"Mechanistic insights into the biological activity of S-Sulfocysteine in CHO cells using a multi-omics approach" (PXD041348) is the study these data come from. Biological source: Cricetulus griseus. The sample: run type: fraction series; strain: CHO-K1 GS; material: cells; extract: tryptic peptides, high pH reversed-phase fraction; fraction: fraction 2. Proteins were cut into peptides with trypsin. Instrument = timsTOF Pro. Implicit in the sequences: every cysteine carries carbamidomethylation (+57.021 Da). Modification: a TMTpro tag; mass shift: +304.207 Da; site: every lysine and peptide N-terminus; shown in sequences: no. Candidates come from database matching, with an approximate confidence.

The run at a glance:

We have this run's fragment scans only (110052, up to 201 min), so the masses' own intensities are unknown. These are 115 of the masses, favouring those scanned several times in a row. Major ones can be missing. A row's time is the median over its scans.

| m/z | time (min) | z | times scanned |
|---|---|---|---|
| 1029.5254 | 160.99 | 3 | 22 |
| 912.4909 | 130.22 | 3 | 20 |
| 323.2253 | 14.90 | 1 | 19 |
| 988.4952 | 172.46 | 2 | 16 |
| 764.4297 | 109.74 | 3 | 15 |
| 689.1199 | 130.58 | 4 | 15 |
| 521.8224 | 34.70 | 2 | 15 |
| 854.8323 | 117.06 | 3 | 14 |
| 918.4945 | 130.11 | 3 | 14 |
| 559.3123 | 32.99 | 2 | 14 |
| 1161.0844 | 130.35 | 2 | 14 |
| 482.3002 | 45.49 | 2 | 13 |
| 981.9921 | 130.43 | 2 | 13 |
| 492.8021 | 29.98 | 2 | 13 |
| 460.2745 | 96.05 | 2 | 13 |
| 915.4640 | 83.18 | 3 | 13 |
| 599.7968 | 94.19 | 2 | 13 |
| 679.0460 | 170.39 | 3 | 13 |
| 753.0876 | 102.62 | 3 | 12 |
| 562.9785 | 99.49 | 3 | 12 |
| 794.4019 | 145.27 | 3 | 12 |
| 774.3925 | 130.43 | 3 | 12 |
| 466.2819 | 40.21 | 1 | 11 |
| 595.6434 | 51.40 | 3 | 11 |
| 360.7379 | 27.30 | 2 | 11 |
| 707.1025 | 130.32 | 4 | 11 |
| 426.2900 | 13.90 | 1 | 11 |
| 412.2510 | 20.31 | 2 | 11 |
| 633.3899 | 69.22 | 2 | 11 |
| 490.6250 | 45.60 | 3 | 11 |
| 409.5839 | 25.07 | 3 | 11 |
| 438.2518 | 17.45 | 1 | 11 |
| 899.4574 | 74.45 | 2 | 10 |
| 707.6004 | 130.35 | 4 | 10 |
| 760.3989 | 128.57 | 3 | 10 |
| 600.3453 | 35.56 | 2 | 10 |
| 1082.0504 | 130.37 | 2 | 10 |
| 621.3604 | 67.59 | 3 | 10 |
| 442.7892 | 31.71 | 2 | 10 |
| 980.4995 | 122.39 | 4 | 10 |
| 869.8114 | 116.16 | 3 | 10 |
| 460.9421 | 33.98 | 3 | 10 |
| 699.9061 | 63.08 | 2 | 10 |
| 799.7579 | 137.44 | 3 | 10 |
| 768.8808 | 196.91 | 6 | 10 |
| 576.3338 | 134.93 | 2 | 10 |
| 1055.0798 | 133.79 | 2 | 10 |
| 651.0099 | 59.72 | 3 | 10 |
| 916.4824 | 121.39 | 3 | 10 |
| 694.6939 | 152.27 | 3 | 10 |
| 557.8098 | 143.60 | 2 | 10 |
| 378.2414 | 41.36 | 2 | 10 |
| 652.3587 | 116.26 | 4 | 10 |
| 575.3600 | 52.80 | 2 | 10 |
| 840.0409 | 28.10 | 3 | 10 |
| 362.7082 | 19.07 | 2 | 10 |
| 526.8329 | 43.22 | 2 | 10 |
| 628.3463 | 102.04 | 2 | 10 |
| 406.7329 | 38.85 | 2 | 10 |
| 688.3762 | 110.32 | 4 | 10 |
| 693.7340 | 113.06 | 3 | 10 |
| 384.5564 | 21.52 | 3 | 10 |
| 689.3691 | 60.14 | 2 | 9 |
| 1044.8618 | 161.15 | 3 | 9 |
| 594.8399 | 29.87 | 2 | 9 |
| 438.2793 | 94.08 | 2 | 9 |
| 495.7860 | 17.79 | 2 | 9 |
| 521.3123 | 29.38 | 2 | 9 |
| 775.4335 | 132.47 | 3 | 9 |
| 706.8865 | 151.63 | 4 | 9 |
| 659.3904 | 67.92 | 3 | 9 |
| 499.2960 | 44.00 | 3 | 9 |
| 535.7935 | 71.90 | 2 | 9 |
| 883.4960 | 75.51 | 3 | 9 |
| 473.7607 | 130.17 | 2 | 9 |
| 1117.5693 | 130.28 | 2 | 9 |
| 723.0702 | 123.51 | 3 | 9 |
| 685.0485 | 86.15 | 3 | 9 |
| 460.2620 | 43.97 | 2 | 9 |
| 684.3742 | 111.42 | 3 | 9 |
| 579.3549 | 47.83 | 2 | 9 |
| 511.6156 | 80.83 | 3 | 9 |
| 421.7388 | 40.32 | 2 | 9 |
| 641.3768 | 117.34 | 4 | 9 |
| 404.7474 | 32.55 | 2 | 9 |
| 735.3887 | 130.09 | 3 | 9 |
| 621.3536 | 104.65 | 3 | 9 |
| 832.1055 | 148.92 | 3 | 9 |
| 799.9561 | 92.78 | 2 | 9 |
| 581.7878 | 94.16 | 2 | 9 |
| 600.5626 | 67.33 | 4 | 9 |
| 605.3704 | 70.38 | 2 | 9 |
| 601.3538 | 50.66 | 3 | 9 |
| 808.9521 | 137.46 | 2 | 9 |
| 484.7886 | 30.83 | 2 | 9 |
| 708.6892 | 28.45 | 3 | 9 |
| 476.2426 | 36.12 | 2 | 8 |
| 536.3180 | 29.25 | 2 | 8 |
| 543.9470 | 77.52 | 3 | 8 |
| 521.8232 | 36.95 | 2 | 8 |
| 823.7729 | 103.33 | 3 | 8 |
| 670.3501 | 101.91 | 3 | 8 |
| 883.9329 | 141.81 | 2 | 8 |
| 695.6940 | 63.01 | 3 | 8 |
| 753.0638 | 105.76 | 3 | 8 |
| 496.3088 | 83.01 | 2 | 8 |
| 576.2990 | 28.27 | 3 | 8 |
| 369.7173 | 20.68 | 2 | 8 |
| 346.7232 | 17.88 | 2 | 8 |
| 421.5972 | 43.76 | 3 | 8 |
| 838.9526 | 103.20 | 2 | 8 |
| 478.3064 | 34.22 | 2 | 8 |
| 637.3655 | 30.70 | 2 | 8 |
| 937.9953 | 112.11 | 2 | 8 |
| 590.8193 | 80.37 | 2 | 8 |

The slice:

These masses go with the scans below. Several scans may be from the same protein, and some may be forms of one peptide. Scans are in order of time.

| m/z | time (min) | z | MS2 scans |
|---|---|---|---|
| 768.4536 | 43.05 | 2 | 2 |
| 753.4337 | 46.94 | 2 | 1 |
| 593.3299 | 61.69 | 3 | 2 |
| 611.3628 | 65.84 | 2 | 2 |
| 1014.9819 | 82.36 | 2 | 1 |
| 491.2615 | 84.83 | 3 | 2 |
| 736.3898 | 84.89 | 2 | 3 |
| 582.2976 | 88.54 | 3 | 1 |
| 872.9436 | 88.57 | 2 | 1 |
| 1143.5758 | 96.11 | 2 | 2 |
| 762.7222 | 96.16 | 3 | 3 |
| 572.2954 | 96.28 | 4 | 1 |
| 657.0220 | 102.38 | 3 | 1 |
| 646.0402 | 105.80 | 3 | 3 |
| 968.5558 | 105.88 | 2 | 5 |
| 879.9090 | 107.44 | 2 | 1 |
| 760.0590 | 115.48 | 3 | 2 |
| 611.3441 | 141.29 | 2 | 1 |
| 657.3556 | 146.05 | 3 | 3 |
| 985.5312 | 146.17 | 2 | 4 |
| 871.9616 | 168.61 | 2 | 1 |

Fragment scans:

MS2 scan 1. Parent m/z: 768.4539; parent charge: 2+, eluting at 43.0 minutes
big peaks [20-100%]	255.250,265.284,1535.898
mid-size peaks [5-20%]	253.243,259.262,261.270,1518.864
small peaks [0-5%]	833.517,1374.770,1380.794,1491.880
Matches:
- ATPEERPK (0.60)
Matched peaks: 833.517 y4+; 1535.898 p+

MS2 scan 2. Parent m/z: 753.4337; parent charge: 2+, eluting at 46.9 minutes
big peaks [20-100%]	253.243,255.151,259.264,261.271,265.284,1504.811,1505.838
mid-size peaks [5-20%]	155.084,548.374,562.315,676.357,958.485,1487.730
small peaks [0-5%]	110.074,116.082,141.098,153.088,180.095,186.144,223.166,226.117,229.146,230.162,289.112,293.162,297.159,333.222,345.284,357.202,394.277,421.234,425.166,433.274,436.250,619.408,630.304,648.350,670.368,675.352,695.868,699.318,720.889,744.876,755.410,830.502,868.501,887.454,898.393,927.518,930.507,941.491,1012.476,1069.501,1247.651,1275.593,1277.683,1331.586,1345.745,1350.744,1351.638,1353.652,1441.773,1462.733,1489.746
Matches:
- QENPNAPK (0.90)
Matched peaks: 433.274 b1+; 548.374 y2+; 562.315 b2+; 619.408 y3+; 676.357 b3+; 830.502 y5+; 887.454 b5+; 927.518 y6-NH3+; 958.485 b6+

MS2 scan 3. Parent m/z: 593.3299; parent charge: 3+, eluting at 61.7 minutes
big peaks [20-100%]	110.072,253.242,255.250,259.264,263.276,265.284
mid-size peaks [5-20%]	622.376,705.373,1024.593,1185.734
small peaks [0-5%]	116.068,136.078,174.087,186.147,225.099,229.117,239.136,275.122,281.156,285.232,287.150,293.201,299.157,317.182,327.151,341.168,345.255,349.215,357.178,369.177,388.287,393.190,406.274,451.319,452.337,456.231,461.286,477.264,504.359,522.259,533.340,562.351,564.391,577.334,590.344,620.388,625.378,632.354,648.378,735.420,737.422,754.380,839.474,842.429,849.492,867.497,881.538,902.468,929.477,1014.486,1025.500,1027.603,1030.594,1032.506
Matches:
- DGIDHSNIGNK (0.90)
Matched peaks: 110.072 imm. H; 451.319 y1+; 456.231 b6-H2O++; 477.264 b2+; 522.259 b7++; 562.351 a3+; 590.344 b3+; 622.376 y3+; 705.373 b4+; 842.429 b5+; 929.477 b6+; 1025.500 b7-H2O+

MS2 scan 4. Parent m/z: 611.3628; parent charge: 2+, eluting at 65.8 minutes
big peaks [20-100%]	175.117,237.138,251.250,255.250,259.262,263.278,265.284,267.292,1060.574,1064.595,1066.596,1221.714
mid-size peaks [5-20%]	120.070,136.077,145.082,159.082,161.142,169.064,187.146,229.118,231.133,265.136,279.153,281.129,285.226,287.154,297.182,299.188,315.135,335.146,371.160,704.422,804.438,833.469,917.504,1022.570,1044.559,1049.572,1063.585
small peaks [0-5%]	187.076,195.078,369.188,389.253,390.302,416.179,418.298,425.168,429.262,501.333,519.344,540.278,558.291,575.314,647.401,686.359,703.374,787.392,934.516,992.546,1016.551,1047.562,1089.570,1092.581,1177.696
Matches:
- LTQGETLR (0.90)
Matched peaks: 175.117 y1+; 279.153 y5-H2O++; 389.253 y3+; 390.302 a1+; 418.298 b1+; 501.333 b2-H2O+; 519.344 b2+; 558.291 y5-NH3+; 575.314 y5+; 647.401 b3+; 703.374 y6+; 704.422 b4+; 787.392 y7-NH3+; 833.469 b5+; 917.504 b6-NH3+; 934.516 b6+; 1221.714 p+

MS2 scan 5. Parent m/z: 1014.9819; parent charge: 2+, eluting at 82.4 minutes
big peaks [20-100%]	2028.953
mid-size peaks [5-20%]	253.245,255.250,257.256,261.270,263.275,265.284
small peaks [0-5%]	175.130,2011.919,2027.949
Matches:
- NIQETCMSQTGWNR (0.60)
Matched peaks: 2028.953 p+

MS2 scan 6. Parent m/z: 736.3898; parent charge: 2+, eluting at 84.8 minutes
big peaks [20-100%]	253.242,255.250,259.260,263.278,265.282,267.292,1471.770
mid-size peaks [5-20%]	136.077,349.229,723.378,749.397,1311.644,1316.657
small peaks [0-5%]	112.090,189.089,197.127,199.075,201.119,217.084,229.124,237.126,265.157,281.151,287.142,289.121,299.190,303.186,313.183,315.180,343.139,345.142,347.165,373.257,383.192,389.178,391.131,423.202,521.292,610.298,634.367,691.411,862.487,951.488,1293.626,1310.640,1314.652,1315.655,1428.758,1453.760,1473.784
Matches:
- SELDLTYGNR (0.60)
Matched peaks: 136.077 imm. Y; 521.292 b2+; 610.298 y5+; 634.367 b3+; 723.378 y6+; 749.397 b4+; 862.487 b5+; 951.488 y8+; 1471.770 p+

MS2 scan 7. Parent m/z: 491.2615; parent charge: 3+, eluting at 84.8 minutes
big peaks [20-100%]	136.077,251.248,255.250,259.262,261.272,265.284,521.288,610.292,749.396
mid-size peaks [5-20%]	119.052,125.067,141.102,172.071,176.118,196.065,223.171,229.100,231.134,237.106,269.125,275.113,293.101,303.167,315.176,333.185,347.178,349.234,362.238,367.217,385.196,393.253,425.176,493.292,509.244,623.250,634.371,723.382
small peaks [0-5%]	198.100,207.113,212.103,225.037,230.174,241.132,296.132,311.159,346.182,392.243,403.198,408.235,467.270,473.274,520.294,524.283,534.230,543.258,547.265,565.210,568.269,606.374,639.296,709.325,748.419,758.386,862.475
Matches:
- SELDLTYGNR (0.99)
Matched peaks: 136.077 imm. Y; 346.182 y3+; 392.243 b1+; 493.292 a2+; 509.244 y4+; 521.288 b2+; 606.374 a3+; 610.292 y5+; 634.371 b3+; 723.382 y6+; 749.396 b4+; 862.475 b5+

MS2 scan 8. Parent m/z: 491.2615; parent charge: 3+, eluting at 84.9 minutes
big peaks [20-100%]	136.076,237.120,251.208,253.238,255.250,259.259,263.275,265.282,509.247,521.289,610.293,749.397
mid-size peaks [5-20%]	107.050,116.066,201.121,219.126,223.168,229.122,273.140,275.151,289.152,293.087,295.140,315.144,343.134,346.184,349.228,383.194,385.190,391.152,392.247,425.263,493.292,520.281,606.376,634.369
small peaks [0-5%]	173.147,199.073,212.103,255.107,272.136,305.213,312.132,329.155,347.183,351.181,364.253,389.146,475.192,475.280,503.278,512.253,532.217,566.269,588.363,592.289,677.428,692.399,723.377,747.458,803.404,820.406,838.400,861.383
The same precursor as scan 7 and at about the same time. The peaks in common include scan 7's b1+, b2+, b3+, b4+, y3+, y4+, y5+ and y6+.
Matches:
- SELDLTYGNR (0.99)
Matched peaks: 136.076 imm. Y; 272.136 y2-NH3+; 305.213 whole tag; 329.155 y3-NH3+; 346.184 y3+; 364.253 a1+; 392.247 b1+; 493.292 a2+; 503.278 b2-H2O+; 509.247 y4+; 521.289 b2+; 592.289 y5-H2O+; 606.376 a3+; 610.293 y5+; 634.369 b3+; 723.377 y6+; 749.397 b4+; 820.406 y7-H2O+; 838.400 y7+

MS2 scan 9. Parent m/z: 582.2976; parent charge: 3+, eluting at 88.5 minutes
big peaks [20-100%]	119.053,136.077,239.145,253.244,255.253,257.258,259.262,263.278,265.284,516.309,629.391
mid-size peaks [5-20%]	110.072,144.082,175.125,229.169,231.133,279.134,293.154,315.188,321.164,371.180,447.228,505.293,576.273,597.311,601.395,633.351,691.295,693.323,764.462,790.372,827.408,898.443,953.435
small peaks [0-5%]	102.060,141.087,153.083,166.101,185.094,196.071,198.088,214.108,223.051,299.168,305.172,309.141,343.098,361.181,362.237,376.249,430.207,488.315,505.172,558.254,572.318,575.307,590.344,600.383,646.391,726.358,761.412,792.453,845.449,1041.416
Matches:
- GPGLYYVDENGTR (0.99)
Matched peaks: 136.077 imm. Y; 362.237 b1+; 430.207 y4-NH3+; 447.228 y4+; 488.315 a3+; 516.309 b3+; 558.254 y5-H2O+; 576.273 y5+; 601.395 a4+; 629.391 b4+; 691.295 y6+; 764.462 a5+; 790.372 y7+; 792.453 b5+; 953.435 y8+

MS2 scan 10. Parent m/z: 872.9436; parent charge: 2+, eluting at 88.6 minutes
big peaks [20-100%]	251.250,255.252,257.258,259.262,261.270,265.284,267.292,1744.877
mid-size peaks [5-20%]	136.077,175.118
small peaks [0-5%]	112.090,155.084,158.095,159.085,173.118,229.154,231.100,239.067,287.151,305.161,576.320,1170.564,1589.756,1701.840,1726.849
Matches:
- GPGLYYVDENGTR (0.60)
Matched peaks: 136.077 imm. Y; 158.095 y1-NH3+; 175.118 y1+; 1744.877 p+

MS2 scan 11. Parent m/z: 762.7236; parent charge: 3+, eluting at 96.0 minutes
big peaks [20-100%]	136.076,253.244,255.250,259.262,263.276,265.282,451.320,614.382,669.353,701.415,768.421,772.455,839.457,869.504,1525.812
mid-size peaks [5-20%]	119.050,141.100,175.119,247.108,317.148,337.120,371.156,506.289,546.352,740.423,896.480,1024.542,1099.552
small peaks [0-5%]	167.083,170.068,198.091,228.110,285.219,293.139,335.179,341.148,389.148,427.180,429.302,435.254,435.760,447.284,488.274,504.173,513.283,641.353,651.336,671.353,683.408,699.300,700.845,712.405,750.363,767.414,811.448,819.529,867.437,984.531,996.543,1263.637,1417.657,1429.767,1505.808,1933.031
Matches:
- NSYVAGQYDDPASYK (0.99)
Matched peaks: 136.076 imm. Y; 371.156 int DPAS; 435.254 y5++; 451.320 y1+; 488.274 b2-H2O+; 506.289 b2+; 614.382 y2+; 641.353 a3+; 651.336 b3-H2O+; 669.353 b3+; 683.408 y3-H2O+; 701.415 y3+; 740.423 a4+; 768.421 b4+; 772.455 y4+; 839.457 b5+; 869.504 y5+; 896.480 b6+; 984.531 y6+; 996.543 a7+; 1024.542 b7+; 1099.552 y7+; 1417.657 b10+

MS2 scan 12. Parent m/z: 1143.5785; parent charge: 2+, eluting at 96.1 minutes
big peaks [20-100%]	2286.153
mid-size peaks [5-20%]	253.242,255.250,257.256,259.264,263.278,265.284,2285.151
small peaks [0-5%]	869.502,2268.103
Matches:
- NSYVAGQYDDPASYK (0.60)
Matched peaks: 869.502 y5+; 2286.153 p+

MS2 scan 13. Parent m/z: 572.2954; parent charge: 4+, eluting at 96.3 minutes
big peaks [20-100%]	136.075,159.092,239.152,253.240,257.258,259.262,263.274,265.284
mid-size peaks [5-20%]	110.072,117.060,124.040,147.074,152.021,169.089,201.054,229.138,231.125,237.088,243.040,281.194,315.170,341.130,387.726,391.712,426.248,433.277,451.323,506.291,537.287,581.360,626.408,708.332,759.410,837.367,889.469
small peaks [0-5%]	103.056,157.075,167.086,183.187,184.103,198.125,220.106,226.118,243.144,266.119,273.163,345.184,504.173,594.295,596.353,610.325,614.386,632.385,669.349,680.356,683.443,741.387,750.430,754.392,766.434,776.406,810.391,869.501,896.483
The same neutral mass as scan 11, in a different charge state and at about the same time. The peaks in common include that scan's b2+, b3+, b6+, y1+, y2+ and y5+.
Matches:
- NSYVAGQYDDPASYK (0.90)
Matched peaks: 136.075 imm. Y; 426.248 y5-H2O++; 451.323 y1+; 506.291 b2+; 614.386 y2+; 669.349 b3+; 869.501 y5+; 896.483 b6+

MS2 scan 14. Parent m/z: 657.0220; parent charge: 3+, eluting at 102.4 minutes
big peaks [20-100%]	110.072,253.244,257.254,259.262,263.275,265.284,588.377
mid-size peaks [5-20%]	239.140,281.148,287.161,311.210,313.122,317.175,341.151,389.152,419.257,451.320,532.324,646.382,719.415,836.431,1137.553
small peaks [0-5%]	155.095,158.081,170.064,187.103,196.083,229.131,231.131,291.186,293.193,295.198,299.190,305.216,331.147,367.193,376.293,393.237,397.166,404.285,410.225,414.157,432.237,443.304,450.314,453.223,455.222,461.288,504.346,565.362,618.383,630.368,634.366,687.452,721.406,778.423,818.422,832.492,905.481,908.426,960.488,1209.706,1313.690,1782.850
Matches:
- VETSDVSDLMHK (0.99)
Matched peaks: 110.072 imm. H; 305.216 whole tag; 376.293 a1+; 404.285 b1+; 451.320 y1+; 588.377 y2+; 634.366 b3+; 719.415 y3+; 721.406 b4+; 818.422 b5-H2O+; 832.492 y4+; 836.431 b5+; 1137.553 b8+

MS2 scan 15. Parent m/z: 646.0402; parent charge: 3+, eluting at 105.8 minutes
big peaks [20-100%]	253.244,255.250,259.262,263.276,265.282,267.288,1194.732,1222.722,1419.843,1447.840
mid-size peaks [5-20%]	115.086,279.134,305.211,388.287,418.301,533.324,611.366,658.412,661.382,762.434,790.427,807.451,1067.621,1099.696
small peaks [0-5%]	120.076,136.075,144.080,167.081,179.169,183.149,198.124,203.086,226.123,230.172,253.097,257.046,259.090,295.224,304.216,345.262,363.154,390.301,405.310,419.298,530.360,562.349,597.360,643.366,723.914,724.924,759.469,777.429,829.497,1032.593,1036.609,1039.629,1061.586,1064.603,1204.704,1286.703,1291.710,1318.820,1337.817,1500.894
Matches:
- IDQEKPQPIPY (0.99)
Matched peaks: 136.075 imm. Y; 279.134 y2+; 390.301 a1+; 418.301 b1+; 533.324 b2+; 643.366 b3-H2O+; 661.382 b3+; 762.434 a4+; 790.427 b4+; 829.497 b9++; 1194.732 a5+; 1204.704 b5-H2O+; 1222.722 b5+; 1419.843 a7+; 1447.840 b7+

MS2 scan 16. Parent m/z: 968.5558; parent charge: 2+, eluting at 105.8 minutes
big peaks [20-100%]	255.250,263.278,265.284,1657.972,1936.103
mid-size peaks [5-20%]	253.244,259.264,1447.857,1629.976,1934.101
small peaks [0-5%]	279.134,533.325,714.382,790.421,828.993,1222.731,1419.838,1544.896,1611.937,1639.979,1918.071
Same neutral mass as scan 15, at another charge and at about the same time. The peaks in common include scan 15's b2+, b4+, b5+, b7+ and y2+.
Matches:
- IDQEKPQPIPY (0.99)
Matched peaks: 279.134 y2+; 533.325 b2+; 714.382 y6+; 790.421 b4+; 1222.731 b5+; 1419.838 a7+; 1447.857 b7+; 1544.896 b8+; 1629.976 a9+; 1639.979 b9-H2O+; 1657.972 b9+; 1936.103 p+

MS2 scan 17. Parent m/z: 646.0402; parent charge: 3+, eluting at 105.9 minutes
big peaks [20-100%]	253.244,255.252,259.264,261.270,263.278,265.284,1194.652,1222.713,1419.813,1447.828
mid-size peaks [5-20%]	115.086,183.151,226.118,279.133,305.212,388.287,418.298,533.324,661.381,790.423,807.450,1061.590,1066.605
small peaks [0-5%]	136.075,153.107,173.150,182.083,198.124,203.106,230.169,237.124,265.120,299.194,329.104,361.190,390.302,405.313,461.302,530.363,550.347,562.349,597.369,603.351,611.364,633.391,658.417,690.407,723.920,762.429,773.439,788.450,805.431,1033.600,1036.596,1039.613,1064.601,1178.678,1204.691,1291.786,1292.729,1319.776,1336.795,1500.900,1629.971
The same precursor as scan 15 and at about the same time. Shared peaks include that scan's b1+, b2+, b3+, b4+, b5+, b7+ and y2+.
Matches:
- IDQEKPQPIPY (0.99)
Matched peaks: 136.075 imm. Y; 182.083 y1+; 279.133 y2+; 305.212 whole tag; 390.302 a1+; 418.298 b1+; 533.324 b2+; 603.351 b5-NH3++; 633.391 a3+; 658.417 int KPQ; 661.381 b3+; 690.407 int QEK; 762.429 a4+; 790.423 b4+; 805.431 int DQEK; 1222.713 b5+; 1291.786 a6+; 1319.776 b6+; 1447.828 b7+

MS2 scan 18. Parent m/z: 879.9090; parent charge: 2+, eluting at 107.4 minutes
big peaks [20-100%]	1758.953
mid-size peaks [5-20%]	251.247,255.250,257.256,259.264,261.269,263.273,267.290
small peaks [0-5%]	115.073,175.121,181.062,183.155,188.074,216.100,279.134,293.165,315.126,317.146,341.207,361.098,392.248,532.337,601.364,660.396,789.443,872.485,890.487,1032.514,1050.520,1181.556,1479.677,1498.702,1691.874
Matches:
- NIQETCMSQTGW (0.90)
Matched peaks: 532.337 b2+; 660.396 b3+; 789.443 b4+; 872.485 b5-H2O+; 890.487 b5+; 1032.514 b6-H2O+; 1050.520 b6+; 1181.556 b7+; 1479.677 b10-H2O+

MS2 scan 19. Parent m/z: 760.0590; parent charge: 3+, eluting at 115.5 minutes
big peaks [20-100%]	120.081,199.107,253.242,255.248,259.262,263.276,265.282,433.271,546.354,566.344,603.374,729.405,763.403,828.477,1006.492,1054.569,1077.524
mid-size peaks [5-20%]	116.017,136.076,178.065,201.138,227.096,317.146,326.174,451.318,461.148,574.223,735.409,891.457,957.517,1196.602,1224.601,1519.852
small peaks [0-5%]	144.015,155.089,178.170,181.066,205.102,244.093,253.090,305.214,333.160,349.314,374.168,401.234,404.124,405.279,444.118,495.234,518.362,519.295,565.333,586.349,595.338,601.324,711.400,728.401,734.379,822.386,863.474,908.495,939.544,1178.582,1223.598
Matches:
- QLGCQDAFPEVYDK (0.99)
Matched peaks: 120.081 imm. F; 136.076 imm. Y; 244.093 int QD; 305.214 whole tag; 374.168 int FPE; 404.124 int CQD; 405.279 a1+; 433.271 b1+; 451.318 y1+; 518.362 a2+; 546.354 b2+; 566.344 y2+; 586.349 b3-NH3+; 601.324 y7++; 603.374 b3+; 711.400 y3-H2O+; 729.405 y3+; 735.409 a4+; 763.403 b4+; 828.477 y4+; 863.474 a5+; 891.457 b5+; 957.517 y5+; 1006.492 b6+; 1054.569 y6+; 1077.524 b7+; 1196.602 a8+; 1224.601 b8+

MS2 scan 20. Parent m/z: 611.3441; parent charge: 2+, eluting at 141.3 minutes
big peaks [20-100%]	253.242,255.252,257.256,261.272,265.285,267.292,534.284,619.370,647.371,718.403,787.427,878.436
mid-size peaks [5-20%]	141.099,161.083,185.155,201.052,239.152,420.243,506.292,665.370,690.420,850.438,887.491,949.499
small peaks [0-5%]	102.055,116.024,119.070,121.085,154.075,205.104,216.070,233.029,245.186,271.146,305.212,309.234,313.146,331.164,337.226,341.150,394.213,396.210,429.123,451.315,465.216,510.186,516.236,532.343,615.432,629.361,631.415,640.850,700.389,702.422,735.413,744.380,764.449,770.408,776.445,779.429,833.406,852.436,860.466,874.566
Matches:
- DNIACVIL (0.95)
Matched peaks: 245.186 y2+; 305.212 whole tag; 420.243 b1+; 506.292 a2+; 534.284 b2+; 619.370 a3+; 629.361 b3-H2O+; 647.371 b3+; 700.389 b4-H2O+; 718.403 b4+; 850.438 a5+; 878.436 b5+

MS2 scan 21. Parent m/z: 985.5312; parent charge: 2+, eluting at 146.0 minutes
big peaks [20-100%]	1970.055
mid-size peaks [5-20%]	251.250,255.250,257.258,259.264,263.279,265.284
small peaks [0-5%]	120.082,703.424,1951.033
Matches:
- DGLLPEDTFIVGYAR (0.60)
Matched peaks: 120.082 imm. F; 703.424 b4+; 1970.055 p+

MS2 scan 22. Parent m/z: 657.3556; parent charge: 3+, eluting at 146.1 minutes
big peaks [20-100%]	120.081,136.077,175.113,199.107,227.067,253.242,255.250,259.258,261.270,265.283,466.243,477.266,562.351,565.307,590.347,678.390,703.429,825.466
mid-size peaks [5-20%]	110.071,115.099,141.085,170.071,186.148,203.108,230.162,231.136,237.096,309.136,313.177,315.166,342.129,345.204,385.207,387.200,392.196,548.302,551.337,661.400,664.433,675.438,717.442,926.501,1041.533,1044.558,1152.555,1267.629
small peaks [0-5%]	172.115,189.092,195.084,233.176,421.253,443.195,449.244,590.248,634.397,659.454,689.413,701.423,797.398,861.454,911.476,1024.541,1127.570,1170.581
Matches:
- DGLLPEDTFIVGYAR (0.99)
Matched peaks: 120.081 imm. F; 136.077 imm. Y; 342.129 int PED; 392.196 y3-NH3+; 466.243 y4+; 477.266 b2+; 562.351 a3+; 565.307 y5+; 590.248 int PEDTF; 590.347 b3+; 675.438 a4+; 678.390 y6+; 703.429 b4+; 825.466 y7+; 926.501 y8+; 1041.533 y9+; 1044.558 b7+; 1127.570 b8-H2O+; 1152.555 y10-H2O+; 1170.581 y10+; 1267.629 y11+

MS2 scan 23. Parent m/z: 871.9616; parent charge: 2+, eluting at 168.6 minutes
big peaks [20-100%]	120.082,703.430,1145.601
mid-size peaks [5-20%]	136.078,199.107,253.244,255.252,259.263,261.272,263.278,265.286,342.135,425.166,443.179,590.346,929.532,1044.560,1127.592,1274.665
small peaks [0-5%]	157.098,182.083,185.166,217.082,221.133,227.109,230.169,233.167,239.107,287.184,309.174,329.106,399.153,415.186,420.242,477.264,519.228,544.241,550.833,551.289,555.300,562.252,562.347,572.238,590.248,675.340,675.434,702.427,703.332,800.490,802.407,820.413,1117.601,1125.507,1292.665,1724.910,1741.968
Against scan 22, this peptide measures about 227.14 Da lighter. Shared peaks include scan 22's b2+, b3+, b4+ and b7+. Moved by the same mass: scan 22's y4+ to 239.107 (y2+ here).
Matches:
- DGLLPEDTFIVGY (0.99)
Matched peaks: 120.082 imm. F; 136.078 imm. Y; 157.098 int VG; 182.083 y1+; 217.082 int DT; 239.107 y2+; 420.242 b1+; 443.179 int PEDT; 477.264 b2+; 562.347 a3+; 590.248 int PEDTF; 590.346 b3+; 675.434 a4+; 703.332 int PEDTFI; 703.430 b4+; 800.490 b5+; 929.532 b6+; 1044.560 b7+; 1127.592 b8-H2O+; 1145.601 b8+; 1274.665 b9-H2O+; 1292.665 b9+

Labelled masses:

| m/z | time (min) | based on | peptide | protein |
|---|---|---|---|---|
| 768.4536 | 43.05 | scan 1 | ATPEERPK (uncertain) | G6PD, if the peptide is right |
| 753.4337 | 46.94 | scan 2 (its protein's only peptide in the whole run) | QENPNAPK | Adat2 (rests on one peptide) |
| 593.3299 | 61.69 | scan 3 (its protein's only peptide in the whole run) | DGIDHSNIGNK | RNA-binding protein 10 (G3H8D3) (rests on one peptide) |
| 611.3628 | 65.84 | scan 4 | LTQGETLR | Dhcr24 |
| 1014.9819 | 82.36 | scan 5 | NIQETCMSQTGWNR (uncertain) | G6PD, if the peptide is right |
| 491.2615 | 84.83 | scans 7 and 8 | SELDLTYGNR | G6PD |
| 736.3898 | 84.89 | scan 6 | SELDLTYGNR (uncertain) | G6PD, if the peptide is right |
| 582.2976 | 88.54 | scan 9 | GPGLYYVDENGTR | Psmb8 |
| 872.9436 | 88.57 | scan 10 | GPGLYYVDENGTR (uncertain) | Psmb8, if the peptide is right |
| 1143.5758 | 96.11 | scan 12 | NSYVAGQYDDPASYK (uncertain) | G6PD, if the peptide is right |
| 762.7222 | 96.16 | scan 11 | NSYVAGQYDDPASYK | G6PD |
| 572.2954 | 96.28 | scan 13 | NSYVAGQYDDPASYK | G6PD |
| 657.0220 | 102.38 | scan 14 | VETSDVSDLMHK | Psmb8 |
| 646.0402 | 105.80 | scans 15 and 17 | IDQEKPQPIPY | G6PD |
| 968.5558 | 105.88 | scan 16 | IDQEKPQPIPY | G6PD |
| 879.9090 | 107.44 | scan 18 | NIQETCMSQTGW | G6PD |
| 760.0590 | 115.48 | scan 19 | QLGCQDAFPEVYDK | Dhcr24 |
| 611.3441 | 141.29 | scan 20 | DNIACVIL | G6PD |
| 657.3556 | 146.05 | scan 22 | DGLLPEDTFIVGYAR | G6PD |
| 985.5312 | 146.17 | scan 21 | DGLLPEDTFIVGYAR (uncertain) | G6PD, if the peptide is right |
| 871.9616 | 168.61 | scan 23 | DGLLPEDTFIVGY | G6PD |

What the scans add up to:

- Scans 4 and 19: 2 peptides of Delta(24)-sterol reductase (Dhcr24, A0A8C2N0T1). These scans cover residues 368-375 and 496-509 of its 516 residues.
- Scans 7, 8, 11, 13, 15, 16, 17, 18, 20, 22 and 23: 7 peptides of Glucose-6-phosphate 1-dehydrogenase (G6PD, O55044). These scans cover residues 58-72, 105-119, 153-164, 228-235, 418-427 and 472-482 of its 515 residues. Scans 1, 5, 6, 12 and 21 may belong here too.
- Scans 9 and 14: 2 peptides of Proteasome subunit beta (Psmb8, A0A3L7ILB3). These scans cover residues 180-192 and 259-270 of its 275 residues. Scan 10 may belong here too.